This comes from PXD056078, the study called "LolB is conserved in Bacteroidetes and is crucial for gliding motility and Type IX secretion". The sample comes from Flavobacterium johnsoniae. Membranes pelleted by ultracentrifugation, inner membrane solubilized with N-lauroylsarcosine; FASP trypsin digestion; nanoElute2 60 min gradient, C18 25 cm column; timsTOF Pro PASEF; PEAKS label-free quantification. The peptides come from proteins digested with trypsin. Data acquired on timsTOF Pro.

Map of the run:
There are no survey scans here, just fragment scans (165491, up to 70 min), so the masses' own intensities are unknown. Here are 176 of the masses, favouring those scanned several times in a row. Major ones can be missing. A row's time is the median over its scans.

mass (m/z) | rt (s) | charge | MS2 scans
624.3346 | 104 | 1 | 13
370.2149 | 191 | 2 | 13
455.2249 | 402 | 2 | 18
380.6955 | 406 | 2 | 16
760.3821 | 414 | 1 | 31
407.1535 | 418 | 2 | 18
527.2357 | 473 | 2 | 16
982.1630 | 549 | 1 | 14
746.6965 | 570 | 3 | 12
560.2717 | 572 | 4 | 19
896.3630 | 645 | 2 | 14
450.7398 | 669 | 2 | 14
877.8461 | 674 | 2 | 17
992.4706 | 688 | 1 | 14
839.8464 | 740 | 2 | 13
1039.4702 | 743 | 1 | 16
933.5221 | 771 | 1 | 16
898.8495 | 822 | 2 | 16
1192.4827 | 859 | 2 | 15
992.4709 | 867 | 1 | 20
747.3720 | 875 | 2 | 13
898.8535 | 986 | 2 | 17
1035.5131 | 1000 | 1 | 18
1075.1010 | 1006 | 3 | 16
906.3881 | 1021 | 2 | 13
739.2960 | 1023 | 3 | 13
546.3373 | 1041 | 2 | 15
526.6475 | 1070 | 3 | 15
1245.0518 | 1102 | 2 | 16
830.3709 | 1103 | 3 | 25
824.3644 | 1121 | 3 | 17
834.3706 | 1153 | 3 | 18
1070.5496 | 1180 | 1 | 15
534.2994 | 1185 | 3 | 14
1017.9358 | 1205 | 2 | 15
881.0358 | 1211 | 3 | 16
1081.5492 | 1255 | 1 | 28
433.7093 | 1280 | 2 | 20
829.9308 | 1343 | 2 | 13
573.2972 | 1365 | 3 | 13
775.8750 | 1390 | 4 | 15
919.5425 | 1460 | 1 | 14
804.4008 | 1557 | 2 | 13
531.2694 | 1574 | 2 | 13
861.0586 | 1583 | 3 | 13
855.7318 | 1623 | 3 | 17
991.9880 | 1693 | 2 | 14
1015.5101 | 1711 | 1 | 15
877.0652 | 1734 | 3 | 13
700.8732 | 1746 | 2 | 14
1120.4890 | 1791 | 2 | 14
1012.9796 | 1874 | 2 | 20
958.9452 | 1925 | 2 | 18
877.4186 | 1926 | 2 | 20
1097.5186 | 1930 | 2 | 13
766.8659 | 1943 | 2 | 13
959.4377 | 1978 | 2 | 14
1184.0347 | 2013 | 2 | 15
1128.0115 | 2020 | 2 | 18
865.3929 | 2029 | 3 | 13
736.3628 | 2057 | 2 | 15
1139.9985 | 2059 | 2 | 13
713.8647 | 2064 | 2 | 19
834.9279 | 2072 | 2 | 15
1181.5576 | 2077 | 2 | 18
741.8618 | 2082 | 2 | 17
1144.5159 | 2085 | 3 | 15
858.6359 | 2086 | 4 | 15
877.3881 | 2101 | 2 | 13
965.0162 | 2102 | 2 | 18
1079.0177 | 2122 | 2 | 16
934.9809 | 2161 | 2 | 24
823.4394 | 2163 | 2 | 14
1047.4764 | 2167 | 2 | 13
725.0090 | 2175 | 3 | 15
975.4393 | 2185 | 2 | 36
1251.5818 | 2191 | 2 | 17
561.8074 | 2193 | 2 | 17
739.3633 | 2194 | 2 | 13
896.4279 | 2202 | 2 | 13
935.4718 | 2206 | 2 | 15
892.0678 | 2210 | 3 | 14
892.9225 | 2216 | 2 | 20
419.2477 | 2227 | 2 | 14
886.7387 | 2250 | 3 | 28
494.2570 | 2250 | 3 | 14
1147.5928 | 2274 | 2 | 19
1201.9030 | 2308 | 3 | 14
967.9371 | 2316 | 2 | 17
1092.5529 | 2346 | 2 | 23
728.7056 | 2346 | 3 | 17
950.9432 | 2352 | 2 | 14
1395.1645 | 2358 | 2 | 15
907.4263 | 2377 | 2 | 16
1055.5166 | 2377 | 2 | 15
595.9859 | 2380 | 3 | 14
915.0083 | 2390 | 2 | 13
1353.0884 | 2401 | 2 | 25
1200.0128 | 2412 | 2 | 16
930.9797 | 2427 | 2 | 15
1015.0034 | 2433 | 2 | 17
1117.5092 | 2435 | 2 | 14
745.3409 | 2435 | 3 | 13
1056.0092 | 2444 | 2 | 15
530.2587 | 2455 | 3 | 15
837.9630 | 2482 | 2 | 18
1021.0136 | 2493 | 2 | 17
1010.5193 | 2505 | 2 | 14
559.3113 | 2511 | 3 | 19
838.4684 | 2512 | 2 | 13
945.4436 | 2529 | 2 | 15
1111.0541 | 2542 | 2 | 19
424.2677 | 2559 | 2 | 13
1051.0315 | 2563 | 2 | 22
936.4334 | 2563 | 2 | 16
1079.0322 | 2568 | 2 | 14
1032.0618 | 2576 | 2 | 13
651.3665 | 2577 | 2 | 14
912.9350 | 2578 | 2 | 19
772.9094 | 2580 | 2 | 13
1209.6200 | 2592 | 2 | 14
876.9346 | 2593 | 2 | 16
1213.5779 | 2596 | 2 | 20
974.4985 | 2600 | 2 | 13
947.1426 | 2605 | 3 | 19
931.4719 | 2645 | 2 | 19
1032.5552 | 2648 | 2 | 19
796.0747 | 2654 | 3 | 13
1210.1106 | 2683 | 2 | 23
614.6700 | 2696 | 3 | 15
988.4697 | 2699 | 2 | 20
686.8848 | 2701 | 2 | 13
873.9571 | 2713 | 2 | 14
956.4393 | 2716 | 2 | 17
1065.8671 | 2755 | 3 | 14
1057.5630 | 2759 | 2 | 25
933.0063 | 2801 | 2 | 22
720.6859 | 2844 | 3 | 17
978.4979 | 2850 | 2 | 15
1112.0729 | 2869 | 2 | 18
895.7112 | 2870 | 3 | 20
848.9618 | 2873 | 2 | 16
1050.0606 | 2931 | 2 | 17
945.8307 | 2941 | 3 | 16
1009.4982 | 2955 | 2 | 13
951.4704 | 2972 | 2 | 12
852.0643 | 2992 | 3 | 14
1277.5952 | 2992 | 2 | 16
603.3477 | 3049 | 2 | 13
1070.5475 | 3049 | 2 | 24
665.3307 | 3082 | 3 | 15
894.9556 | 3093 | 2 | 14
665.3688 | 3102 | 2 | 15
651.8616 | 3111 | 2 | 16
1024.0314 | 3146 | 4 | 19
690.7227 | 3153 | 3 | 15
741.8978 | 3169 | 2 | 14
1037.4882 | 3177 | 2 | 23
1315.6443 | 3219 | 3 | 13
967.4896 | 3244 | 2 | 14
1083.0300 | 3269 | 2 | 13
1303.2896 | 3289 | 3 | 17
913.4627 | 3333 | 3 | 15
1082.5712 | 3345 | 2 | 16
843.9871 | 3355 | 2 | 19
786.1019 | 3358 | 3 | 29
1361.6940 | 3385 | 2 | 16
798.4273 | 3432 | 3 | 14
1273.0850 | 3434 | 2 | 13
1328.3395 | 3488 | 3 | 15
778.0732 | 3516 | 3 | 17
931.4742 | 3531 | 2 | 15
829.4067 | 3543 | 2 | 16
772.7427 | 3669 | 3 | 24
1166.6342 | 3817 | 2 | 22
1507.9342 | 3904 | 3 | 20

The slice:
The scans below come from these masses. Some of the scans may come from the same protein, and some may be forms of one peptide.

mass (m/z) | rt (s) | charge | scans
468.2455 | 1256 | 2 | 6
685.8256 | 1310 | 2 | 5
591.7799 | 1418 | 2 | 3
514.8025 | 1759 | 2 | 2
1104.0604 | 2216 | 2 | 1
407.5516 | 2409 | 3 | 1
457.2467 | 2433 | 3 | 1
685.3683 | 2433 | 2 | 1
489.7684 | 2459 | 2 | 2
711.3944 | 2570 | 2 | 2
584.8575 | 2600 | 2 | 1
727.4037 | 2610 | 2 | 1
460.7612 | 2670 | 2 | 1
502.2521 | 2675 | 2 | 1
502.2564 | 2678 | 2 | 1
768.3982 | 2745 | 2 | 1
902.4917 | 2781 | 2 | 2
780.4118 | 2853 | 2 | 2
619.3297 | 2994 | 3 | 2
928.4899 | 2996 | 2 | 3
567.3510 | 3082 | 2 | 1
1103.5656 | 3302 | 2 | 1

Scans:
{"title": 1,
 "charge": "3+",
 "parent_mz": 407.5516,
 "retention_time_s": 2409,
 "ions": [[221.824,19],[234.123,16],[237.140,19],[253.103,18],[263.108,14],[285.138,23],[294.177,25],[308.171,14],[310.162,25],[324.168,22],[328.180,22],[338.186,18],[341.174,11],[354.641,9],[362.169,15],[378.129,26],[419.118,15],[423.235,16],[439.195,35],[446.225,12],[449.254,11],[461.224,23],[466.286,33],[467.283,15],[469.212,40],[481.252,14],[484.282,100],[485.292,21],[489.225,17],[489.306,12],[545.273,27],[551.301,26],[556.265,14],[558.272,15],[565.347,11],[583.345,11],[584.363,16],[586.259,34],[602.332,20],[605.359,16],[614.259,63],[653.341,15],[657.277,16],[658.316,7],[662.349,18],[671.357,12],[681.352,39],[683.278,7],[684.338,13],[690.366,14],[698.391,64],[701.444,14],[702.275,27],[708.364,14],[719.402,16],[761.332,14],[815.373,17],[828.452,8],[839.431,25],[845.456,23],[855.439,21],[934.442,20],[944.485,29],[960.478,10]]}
Match: LFDFDVHSLK
Match probability: 0.98
Fragment matches:
mz,ion
324.168,int VHS
338.186,int HSL
362.169,int FDV
378.129,int DFD
423.235,y7++
439.195,int DVHS
466.286,y4-H2O+
484.282,y4+
545.273,y9-H2O++
565.347,y5-H2O+
583.345,y5+
681.352,y6-NH3+
698.391,y6+
845.456,y7+
960.478,y8+

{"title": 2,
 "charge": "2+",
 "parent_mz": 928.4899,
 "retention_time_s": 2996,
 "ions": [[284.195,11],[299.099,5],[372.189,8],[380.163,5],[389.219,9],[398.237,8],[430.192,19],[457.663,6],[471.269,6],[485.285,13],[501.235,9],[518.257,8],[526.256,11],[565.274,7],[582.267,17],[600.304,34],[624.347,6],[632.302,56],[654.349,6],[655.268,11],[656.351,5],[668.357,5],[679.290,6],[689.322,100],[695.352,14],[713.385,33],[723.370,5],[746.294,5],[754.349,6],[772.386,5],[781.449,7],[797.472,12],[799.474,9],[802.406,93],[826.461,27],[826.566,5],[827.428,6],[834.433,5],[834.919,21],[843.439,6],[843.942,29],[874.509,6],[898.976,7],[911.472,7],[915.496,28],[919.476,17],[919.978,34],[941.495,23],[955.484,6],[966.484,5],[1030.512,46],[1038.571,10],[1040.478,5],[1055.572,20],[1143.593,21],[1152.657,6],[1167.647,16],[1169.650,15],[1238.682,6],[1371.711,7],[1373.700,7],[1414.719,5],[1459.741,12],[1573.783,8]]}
Match: AVLNSDILDIIGNENQK
Match probability: 0.99
Fragment matches:
mz,ion
284.195,b3+
372.189,y3-NH3+
389.219,y3+
398.237,b4+
430.192,int LNSD
501.235,y4-NH3+
518.257,y4+
600.304,b6+
632.302,y5+
689.322,y6+
713.385,b7+
802.406,y7+
826.461,b8+
834.433,y15-H2O++
834.919,y15-NH3++
843.439,y15++
915.496,y8+
919.476,precursor-H2O++
919.978,precursor-NH3++
941.495,b9+
1030.512,y9+
1143.593,y10+
1167.647,b11+
1238.682,y11-H2O+
1371.711,y12+

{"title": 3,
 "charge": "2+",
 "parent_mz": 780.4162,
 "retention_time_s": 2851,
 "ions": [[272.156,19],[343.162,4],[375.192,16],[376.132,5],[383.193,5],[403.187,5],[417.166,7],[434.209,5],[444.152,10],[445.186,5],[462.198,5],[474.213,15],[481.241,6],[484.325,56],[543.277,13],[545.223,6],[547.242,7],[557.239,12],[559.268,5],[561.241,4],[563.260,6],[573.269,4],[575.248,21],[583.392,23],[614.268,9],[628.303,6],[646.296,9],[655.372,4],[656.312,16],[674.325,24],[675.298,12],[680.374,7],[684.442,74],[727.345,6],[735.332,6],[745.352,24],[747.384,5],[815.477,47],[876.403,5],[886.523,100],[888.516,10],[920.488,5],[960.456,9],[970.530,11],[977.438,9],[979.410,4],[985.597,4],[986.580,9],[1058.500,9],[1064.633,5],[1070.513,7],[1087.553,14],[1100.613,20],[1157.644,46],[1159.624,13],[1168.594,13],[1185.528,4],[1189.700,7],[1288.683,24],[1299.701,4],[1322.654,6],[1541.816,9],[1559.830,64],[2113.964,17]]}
Match: LSAMGDVAMTVPVLR
Match probability: 0.99
Fragment matches:
mz,ion
272.156,b3+
343.162,int GDVA
484.325,y4+
557.239,b6-H2O+
575.248,b6+
583.392,y5+
656.312,b7-H2O+
674.325,b7+
684.442,y6+
727.345,b8-H2O+
745.352,b8+
815.477,y7+
876.403,b9+
886.523,y8+
977.438,b10+
985.597,y9+
1058.500,b11-H2O+
1100.613,y10+
1157.644,y11+
1288.683,y12+
1559.830,precursor+

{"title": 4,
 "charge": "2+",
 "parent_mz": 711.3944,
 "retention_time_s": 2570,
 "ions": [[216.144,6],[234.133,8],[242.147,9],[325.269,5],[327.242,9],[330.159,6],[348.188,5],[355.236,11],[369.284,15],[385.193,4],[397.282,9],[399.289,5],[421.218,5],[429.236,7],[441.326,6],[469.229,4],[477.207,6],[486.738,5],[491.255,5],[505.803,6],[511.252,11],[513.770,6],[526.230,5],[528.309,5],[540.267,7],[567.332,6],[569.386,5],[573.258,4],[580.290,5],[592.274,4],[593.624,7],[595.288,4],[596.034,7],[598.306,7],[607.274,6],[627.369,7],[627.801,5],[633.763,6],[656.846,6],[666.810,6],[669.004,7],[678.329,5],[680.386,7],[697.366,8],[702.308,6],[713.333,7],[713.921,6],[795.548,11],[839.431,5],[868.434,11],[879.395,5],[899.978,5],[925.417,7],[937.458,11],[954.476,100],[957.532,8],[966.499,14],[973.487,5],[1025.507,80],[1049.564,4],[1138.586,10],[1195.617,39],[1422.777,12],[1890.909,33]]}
Match: LIGIAPFAQYNSK
Match probability: 0.99
Fragment matches:
mz,ion
348.188,y3+
355.236,int IGIA
369.284,a4+
397.282,b4+
469.229,y8-NH3++
477.207,int AQYN
511.252,y4+
598.306,y11++
954.476,y8+
1025.507,y9+
1138.586,y10+
1195.617,y11+

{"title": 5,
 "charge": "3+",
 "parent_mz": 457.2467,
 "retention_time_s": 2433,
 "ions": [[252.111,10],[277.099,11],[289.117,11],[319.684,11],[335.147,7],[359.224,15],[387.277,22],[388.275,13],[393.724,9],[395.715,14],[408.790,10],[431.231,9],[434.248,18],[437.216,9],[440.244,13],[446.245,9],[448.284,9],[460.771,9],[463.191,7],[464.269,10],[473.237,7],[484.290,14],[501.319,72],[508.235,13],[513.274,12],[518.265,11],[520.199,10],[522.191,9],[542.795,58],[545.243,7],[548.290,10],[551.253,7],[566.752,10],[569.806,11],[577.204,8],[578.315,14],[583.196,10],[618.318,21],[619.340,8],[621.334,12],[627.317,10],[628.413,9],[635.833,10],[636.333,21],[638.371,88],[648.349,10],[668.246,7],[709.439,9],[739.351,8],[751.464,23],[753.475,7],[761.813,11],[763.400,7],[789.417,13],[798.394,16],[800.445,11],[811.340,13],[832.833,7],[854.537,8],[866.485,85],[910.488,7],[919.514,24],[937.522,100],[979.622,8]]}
Match: VDAFADLHNVLR
Match probability: 0.99
Fragment matches:
mz,ion
252.111,int HN
319.684,y5++
387.277,y3+
437.216,int ADLH
484.290,y4-NH3+
501.319,y4+
542.795,y9++
569.806,y10-NH3++
578.315,y10++
627.317,y11-NH3++
635.833,y11++
638.371,y5+
751.464,y6+
866.485,y7+
919.514,y8-H2O+
937.522,y8+

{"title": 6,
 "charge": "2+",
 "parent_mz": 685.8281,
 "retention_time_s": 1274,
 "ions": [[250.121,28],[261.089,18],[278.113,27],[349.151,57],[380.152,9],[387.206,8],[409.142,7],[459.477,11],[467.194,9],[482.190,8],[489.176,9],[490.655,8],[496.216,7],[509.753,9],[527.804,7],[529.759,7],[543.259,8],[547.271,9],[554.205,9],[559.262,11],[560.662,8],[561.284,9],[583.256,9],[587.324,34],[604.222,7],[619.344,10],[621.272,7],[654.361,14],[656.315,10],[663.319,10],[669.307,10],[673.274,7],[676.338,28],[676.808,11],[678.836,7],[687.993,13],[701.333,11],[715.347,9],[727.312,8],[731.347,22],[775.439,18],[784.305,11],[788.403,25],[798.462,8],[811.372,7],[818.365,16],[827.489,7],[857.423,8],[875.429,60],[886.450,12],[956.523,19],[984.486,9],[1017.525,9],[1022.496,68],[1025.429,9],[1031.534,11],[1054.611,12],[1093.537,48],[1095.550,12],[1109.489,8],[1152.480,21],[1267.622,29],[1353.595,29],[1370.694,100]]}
Match: NYAFSSNAQVNR
Match probability: 0.90
Fragment matches:
mz,ion
250.121,a2+
261.089,b2-NH3+
278.113,b2+
349.151,b3+
496.216,b4+
547.271,y10++
583.256,b5+
587.324,y5+
788.403,y7+
857.423,y8-H2O+
875.429,y8+
1022.496,y9+
1093.537,y10+

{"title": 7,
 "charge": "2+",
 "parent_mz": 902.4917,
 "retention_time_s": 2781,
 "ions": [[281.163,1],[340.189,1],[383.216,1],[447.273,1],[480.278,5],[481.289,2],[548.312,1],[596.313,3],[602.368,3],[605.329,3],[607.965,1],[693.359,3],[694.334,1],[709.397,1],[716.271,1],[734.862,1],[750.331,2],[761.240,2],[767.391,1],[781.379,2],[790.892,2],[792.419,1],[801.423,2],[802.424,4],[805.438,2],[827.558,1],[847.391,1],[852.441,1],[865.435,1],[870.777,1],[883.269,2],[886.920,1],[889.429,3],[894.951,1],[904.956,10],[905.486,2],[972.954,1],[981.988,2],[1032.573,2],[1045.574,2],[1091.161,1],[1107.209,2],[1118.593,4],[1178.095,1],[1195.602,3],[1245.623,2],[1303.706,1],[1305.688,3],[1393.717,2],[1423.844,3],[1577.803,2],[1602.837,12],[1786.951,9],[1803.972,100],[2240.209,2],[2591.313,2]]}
Match: ILWSNASNLLSGNISSK
Match probability: 0.90
Fragment matches:
mz,ion
548.312,y5+
605.329,y6+
805.438,y8+
1032.573,y10+
1577.803,y15+
1803.972,precursor+

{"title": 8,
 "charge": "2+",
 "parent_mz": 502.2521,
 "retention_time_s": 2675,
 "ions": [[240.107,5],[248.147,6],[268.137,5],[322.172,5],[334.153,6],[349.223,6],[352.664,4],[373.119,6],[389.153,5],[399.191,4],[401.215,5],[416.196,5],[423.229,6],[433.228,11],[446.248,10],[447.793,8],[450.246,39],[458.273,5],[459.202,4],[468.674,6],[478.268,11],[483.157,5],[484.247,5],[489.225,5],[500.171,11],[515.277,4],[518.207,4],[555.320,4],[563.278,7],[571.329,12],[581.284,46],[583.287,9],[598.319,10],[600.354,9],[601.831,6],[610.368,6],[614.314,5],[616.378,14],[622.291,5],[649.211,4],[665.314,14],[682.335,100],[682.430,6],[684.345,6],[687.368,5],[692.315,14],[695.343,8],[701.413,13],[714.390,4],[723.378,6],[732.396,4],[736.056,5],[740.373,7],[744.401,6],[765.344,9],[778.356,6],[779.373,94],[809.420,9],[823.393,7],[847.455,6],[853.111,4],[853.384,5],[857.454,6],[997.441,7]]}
Match: [-17.0265]-QLPTMFQR
Match probability: 0.95
Fragment matches:
mz,ion
322.172,b3+
423.229,b4+
433.228,y3-NH3+
450.246,y3+
563.278,y4-H2O+
581.284,y4+
665.314,y5-NH3+
682.335,y5+
779.373,y6+

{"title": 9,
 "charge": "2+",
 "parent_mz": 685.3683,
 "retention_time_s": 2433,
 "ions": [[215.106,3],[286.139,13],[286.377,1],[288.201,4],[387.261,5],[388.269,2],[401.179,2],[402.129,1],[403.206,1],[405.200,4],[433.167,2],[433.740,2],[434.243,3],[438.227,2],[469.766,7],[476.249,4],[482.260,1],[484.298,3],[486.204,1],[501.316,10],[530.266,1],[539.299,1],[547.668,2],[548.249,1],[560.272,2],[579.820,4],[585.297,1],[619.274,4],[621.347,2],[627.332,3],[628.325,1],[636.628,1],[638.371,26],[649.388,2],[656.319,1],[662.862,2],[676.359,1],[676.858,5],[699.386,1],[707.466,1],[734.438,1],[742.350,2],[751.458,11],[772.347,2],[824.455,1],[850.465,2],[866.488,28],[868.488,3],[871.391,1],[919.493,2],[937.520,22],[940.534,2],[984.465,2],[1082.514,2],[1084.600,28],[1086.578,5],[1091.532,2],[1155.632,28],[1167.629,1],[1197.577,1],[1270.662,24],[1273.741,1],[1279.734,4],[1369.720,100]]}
The same neutral mass as scan 5, at another charge and at about the same time. Shared peaks include scan 5's y4+, y5+, y6+, y7+ and y8+.
Match: VDAFADLHNVLR
Match probability: 0.99
Fragment matches:
mz,ion
215.106,b2+
286.139,b3+
288.201,y2+
433.740,y7++
501.316,y4+
619.274,b6+
621.347,y5-NH3+
638.371,y5+
676.359,precursor-H2O++
676.858,precursor-NH3++
734.438,y6-NH3+
751.458,y6+
866.488,y7+
919.493,y8-H2O+
937.520,y8+
1082.514,b10+
1084.600,y9+
1155.632,y10+
1270.662,y11+
1369.720,precursor+

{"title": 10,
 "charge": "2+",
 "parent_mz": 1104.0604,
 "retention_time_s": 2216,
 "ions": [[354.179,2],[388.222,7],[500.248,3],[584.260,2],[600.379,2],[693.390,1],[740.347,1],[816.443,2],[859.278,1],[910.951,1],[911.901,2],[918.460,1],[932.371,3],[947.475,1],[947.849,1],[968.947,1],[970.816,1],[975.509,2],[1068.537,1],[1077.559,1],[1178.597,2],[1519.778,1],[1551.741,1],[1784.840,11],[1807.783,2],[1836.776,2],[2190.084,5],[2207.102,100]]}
Match: NGSLQTSGGNITFNSEVLPSGK
Match probability: 0.90
Fragment matches:
mz,ion
354.179,b4-H2O+
388.222,y4+
500.248,b5+
584.260,b6-NH3+
600.379,y6+
816.443,y8+
918.460,y18++
1077.559,y10+
1178.597,y11+
1519.778,y15+
2207.102,precursor+

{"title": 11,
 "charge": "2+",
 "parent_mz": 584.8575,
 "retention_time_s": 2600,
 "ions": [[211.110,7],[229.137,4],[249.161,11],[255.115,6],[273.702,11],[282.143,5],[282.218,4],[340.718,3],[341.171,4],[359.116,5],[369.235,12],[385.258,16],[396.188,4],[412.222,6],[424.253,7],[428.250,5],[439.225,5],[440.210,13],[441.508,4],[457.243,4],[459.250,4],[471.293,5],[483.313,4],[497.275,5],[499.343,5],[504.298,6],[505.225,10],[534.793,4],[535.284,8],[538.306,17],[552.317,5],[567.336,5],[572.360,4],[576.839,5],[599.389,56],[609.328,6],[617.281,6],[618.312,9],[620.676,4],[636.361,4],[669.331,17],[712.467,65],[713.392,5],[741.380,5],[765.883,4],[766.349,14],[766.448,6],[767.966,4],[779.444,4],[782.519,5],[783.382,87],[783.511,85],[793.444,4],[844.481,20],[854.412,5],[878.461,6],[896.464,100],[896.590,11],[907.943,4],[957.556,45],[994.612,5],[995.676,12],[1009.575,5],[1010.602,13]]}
Match: GTNLALTIPLR
Match probability: 0.99
Fragment matches:
mz,ion
385.258,y3+
439.225,b5-H2O+
440.210,b5-NH3+
457.243,b5+
552.317,b6-H2O+
599.389,y5+
712.467,y6+
766.448,b8-H2O+
783.511,y7+
896.590,y8+
994.612,b10+

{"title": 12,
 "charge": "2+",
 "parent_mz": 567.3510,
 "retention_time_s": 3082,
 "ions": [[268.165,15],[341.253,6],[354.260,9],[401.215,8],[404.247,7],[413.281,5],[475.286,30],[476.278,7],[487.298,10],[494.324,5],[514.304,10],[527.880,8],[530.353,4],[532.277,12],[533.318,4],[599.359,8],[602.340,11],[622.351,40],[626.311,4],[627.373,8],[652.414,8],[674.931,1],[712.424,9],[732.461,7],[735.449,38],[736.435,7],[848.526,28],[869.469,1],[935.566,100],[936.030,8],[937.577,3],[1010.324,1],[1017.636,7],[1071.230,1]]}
Match: VVSLLFALSGK
Match probability: 0.99
Fragment matches:
mz,ion
268.165,b3-H2O+
404.247,y4+
475.286,y5+
494.324,b5-H2O+
622.351,y6+
735.449,y7+
848.526,y8+
935.566,y9+

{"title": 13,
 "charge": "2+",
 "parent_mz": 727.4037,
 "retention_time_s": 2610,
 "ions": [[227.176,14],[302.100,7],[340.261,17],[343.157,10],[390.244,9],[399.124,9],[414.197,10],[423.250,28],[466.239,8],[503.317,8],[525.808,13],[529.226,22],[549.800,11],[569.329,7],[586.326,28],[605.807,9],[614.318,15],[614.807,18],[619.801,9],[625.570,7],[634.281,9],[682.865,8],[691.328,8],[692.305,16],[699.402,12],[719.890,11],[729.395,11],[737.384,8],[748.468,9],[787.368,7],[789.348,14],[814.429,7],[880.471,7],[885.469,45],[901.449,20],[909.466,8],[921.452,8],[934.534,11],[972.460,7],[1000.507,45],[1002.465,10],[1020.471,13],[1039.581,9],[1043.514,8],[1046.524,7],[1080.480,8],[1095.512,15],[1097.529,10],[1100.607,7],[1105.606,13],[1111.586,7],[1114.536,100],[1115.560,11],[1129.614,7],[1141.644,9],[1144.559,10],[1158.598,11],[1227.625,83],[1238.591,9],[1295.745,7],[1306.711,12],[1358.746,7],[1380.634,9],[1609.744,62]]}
Match: ILINDADIYIYK
Match probability: 0.99
Fragment matches:
mz,ion
227.176,b2+
302.100,int DAD
340.261,b3+
414.197,int INDA
569.329,b5+
586.326,y4+
605.807,y10-NH3++
614.318,y10++
699.402,y5+
737.384,b7-H2O+
814.429,y6+
885.469,y7+
1000.507,y8+
1097.529,y9-NH3+
1114.536,y9+
1227.625,y10+

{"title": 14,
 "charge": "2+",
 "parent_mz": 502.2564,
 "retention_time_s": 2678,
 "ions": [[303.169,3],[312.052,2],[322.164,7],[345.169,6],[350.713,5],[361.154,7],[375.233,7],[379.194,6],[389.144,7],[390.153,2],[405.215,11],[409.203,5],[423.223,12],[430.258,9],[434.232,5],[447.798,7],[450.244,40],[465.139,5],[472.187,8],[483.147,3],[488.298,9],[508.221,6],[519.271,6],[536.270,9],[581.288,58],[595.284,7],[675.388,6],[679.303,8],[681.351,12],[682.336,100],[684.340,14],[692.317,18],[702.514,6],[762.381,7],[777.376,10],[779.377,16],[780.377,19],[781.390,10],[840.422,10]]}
The same precursor as scan 8 and at about the same time. Recurring here: that scan's b4+, y3+, y4+, y5+ and y6+.
Match: [-17.0265]-QLPTMFQR
Match probability: 0.99
Fragment matches:
mz,ion
405.215,b4-H2O+
423.223,b4+
450.244,y3+
508.221,int TMFQ
581.288,y4+
682.336,y5+
779.377,y6+

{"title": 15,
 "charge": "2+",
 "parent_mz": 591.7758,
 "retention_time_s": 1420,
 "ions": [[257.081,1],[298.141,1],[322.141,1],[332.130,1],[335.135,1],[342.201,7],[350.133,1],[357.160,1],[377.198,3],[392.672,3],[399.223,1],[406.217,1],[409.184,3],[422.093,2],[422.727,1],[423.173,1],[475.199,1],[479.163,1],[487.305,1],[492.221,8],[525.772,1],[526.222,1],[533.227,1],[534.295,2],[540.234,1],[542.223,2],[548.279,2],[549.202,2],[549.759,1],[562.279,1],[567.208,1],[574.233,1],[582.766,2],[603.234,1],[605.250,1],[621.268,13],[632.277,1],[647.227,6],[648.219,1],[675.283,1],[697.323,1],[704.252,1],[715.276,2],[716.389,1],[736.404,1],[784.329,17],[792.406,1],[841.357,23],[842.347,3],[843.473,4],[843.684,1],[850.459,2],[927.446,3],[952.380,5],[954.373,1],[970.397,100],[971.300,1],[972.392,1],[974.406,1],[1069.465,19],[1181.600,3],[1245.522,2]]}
Match: IVEGYEDAMR
Match probability: 0.99
Fragment matches:
mz,ion
342.201,b3+
350.133,int EGY
377.198,y3+
392.672,y6++
399.223,b4+
475.199,y4-NH3+
492.221,y4+
526.222,y9-H2O++
534.295,a5+
562.279,b5+
582.766,precursor-H2O++
621.268,y5+
784.329,y6+
841.357,y7+
952.380,y8-H2O+
970.397,y8+
1069.465,y9+

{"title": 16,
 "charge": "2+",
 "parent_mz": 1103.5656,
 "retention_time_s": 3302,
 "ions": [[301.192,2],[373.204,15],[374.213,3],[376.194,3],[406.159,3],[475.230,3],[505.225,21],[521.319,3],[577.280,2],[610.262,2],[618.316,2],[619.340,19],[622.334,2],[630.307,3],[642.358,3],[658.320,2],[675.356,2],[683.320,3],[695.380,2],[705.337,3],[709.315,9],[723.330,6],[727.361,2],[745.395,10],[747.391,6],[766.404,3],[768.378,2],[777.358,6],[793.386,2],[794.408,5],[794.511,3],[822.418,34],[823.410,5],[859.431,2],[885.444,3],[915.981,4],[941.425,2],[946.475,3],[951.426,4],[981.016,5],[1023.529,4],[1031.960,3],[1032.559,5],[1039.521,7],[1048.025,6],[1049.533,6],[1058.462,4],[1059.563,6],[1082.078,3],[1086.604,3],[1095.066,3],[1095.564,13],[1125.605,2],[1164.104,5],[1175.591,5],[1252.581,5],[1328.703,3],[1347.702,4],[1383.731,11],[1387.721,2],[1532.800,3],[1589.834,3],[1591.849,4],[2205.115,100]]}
Match: VFEELGFPLDLSNPQFPEK
Match probability: 0.90
Alternative assignments: VFEELGFPLNLSNPQFPEK with an M+1 precursor (0.10)
Fragment matches under the best match:
mz,ion
373.204,y3+
376.194,b3+
505.225,b4+
618.316,b5+
675.356,b6+
745.395,y6+
766.404,y13++
822.418,b7+
859.431,y7+
915.981,y16++
946.475,y8+
1032.559,b9+
1059.563,y9+
1095.066,precursor-NH3++
1347.702,b12+

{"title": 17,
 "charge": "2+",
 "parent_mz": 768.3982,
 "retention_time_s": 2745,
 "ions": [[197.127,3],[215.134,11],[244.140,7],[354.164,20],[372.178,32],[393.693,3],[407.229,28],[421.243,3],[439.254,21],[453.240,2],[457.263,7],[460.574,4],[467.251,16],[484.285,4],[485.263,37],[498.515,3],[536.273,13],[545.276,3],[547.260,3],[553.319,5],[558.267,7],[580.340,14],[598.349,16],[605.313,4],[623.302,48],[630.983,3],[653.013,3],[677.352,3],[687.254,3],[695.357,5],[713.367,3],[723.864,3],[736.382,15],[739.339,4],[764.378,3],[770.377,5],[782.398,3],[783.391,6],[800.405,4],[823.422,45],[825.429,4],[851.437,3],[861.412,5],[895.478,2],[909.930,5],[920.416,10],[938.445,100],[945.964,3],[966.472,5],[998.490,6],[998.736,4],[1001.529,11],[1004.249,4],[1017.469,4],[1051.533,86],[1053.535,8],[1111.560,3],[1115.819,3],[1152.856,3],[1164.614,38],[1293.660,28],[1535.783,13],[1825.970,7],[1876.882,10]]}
Match: EIEILDSLSEPYK
Match probability: 0.99
Fragment matches:
mz,ion
354.164,b3-H2O+
372.178,b3+
407.229,y3+
457.263,a4+
467.251,b4-H2O+
485.263,b4+
536.273,y4+
580.340,b5-H2O+
598.349,b5+
623.302,y5+
695.357,b6-H2O+
713.367,b6+
736.382,y6+
782.398,b7-H2O+
800.405,b7+
823.422,y7+
895.478,b8-H2O+
938.445,y8+
1051.533,y9+
1111.560,b10-H2O+
1164.614,y10+
1293.660,y11+
1535.783,precursor+

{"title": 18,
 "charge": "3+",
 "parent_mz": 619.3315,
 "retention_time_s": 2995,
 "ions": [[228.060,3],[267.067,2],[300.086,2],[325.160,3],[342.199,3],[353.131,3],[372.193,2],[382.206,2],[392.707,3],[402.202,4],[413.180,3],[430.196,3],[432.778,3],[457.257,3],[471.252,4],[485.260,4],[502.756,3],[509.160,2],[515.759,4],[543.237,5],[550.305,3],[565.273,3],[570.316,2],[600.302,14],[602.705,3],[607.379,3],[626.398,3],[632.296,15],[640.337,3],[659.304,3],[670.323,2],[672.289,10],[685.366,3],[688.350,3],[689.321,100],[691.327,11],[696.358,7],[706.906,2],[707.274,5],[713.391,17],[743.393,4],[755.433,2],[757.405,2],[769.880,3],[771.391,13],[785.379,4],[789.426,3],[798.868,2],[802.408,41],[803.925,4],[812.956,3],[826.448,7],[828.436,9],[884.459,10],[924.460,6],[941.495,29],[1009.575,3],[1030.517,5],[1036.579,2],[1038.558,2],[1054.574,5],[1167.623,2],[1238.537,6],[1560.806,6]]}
The same neutral mass as scan 2, in a different charge state and at about the same time. The peaks in common include that scan's b6+, b7+, b9+, y5+, y6+, y7+ and y9+.
Match: AVLNSDILDIIGNENQK
Match probability: 0.90
Fragment matches:
mz,ion
372.193,y3-NH3+
392.707,y7-H2O++
430.196,int LNSD
515.759,y9++
600.302,b6+
632.296,y5+
672.289,y6-NH3+
689.321,y6+
696.358,b7-NH3+
713.391,b7+
785.379,y7-NH3+
802.408,y7+
884.459,y16-NH3++
924.460,b9-NH3+
941.495,b9+
1030.517,y9+
1036.579,b10-H2O+
1054.574,b10+

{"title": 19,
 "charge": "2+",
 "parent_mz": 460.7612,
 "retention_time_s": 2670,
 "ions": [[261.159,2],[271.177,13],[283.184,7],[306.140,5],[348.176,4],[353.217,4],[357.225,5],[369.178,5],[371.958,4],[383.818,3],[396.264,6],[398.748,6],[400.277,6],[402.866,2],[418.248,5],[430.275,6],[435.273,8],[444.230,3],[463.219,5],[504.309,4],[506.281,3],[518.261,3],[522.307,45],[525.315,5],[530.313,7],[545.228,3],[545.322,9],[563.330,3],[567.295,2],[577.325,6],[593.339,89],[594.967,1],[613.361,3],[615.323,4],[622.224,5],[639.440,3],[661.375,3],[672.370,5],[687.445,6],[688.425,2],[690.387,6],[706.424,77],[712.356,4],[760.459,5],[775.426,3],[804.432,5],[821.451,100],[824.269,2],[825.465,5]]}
Match: VDIASFLR
Match probability: 0.99
Fragment matches:
mz,ion
261.159,int FL
271.177,y2-NH3+
418.248,y3-NH3+
435.273,y3+
522.307,y4+
593.339,y5+
706.424,y6+
804.432,y7-NH3+
821.451,y7+

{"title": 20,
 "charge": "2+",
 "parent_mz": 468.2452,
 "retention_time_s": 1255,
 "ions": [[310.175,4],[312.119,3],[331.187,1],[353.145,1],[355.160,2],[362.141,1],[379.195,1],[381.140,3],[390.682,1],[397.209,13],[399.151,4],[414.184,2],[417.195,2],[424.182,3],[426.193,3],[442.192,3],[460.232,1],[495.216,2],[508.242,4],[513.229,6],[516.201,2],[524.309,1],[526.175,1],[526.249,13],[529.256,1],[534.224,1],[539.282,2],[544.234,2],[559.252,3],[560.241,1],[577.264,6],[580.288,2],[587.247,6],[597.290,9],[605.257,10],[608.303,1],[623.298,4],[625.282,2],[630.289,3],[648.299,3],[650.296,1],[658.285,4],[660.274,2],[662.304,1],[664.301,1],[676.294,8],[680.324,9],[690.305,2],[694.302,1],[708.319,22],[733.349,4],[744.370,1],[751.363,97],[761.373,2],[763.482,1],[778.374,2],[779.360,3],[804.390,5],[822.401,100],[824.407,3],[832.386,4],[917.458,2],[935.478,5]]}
Match: LAEQPSYK
Match probability: 0.80
Alternative assignments: LAEPQSYK (0.05)
Fragment matches under the best match:
mz,ion
310.175,y2+
355.160,int EQP
379.195,y3-H2O+
397.209,y3+
442.192,int EQPS
539.282,b5+
608.303,b6-H2O+
733.349,y6-H2O+
751.363,y6+
804.390,y7-H2O+
822.401,y7+
935.478,precursor+

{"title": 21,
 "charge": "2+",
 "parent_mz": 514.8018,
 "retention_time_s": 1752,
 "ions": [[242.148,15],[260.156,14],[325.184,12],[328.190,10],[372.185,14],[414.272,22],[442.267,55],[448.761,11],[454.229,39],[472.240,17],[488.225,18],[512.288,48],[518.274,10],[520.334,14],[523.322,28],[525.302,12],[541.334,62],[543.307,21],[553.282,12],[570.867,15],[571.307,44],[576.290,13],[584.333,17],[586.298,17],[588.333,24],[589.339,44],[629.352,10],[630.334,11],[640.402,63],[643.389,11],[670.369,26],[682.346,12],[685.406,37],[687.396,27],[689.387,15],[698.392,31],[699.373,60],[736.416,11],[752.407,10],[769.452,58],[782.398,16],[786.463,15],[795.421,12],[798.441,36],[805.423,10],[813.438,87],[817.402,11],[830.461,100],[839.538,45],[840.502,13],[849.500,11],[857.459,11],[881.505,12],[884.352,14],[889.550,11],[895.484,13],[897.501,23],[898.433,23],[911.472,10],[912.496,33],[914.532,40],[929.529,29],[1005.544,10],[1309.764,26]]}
Match: VVDKVVEQL
Match probability: 0.99
Fragment matches:
mz,ion
242.148,y2-H2O+
414.272,a4+
442.267,b4+
523.322,b5-H2O+
541.334,b5+
640.402,b6+
769.452,b7+
813.438,y7-NH3+
830.461,y7+
897.501,b8+
912.496,y8-NH3+
929.529,y8+

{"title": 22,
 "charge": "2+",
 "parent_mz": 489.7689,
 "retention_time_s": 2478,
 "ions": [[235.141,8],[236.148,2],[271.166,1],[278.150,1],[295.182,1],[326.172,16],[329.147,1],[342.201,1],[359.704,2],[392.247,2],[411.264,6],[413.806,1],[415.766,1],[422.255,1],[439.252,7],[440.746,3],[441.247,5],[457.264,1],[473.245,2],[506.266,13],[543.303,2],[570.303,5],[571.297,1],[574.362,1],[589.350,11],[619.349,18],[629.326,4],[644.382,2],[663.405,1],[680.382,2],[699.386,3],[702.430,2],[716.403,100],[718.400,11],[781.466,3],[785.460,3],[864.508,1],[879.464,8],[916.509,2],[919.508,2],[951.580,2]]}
Match: VYPLDLMK
Match probability: 0.99
Fragment matches:
mz,ion
235.141,a2+
278.150,y2+
326.172,int PLD
342.201,int LDL
439.252,int PLDL
473.245,int LDLM
506.266,y4+
619.349,y5+
716.403,y6+
879.464,y7+

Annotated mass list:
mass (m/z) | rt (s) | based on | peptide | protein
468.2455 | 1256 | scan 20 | LAEQPSYK (uncertain) | a variant or close relative of Glycosyltransferase family 9 (A5FL36), if the peptide is right
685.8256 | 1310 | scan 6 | NYAFSSNAQVNR | Hypothetical lipoprotein (A5FK97)
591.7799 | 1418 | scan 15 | IVEGYEDAMR | Glycosyltransferase family 9 (A5FL36)
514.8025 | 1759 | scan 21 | VVDKVVEQL | Glycosyltransferase family 9 (A5FL36)
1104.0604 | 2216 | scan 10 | NGSLQTSGGNITFNSEVLPSGK | Hypothetical lipoprotein (A5FK97)
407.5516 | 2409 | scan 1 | LFDFDVHSLK | Hypothetical lipoprotein (A5FK97)
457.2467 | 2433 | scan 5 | VDAFADLHNVLR | Glycosyltransferase family 9 (A5FL36)
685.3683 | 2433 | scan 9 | VDAFADLHNVLR | Glycosyltransferase family 9 (A5FL36)
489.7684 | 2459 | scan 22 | VYPLDLMK | Glycosyltransferase family 9 (A5FL36)
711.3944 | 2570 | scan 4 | LIGIAPFAQYNSK | Glycosyltransferase family 9 (A5FL36)
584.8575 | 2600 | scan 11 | GTNLALTIPLR | Hypothetical lipoprotein (A5FK97)
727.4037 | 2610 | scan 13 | ILINDADIYIYK | Hypothetical lipoprotein (A5FK97)
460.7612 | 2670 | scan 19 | VDIASFLR | Hypothetical lipoprotein (A5FK97)
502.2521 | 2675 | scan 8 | [-17.0265]-QLPTMFQR | Glycosyltransferase family 9 (A5FL36)
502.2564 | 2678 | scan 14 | [-17.0265]-QLPTMFQR | Glycosyltransferase family 9 (A5FL36)
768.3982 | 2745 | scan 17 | EIEILDSLSEPYK | Glycosyltransferase family 9 (A5FL36)
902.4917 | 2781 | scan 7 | ILWSNASNLLSGNISSK | Hypothetical lipoprotein (A5FK97)
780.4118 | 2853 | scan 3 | LSAMGDVAMTVPVLR | Glycosyltransferase family 9 (A5FL36)
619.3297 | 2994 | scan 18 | AVLNSDILDIIGNENQK | Glycosyltransferase family 9 (A5FL36)
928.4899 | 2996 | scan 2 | AVLNSDILDIIGNENQK | Glycosyltransferase family 9 (A5FL36)
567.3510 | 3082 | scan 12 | VVSLLFALSGK | Glycosyltransferase family 9 (A5FL36)
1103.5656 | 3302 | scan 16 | VFEELGFPLDLSNPQFPEK | Glycosyltransferase family 9 (A5FL36) (or a close relative)

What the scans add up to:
- Scans 1, 6, 7, 10, 11, 13 and 19: 7 peptides of Hypothetical lipoprotein (Fjoh_1342, A5FK97). These scans cover residues 131-142, 191-200, 290-306, 609-650 and 766-776 of its 820 residues.
- Scans 2, 3, 4, 5, 8, 9, 12, 14, 15, 16, 17, 18, 21 and 22: 11 peptides of Glycosyltransferase family 9 (Fjoh_1046, A5FL36). These scans cover residues 3-17, 75-86, 89-99, 124-131, 135-191, 214-226, 311-320 and 327-335 of its 335 residues. 1 of the peptides could also come from a close relative. Scan 20 may belong here too.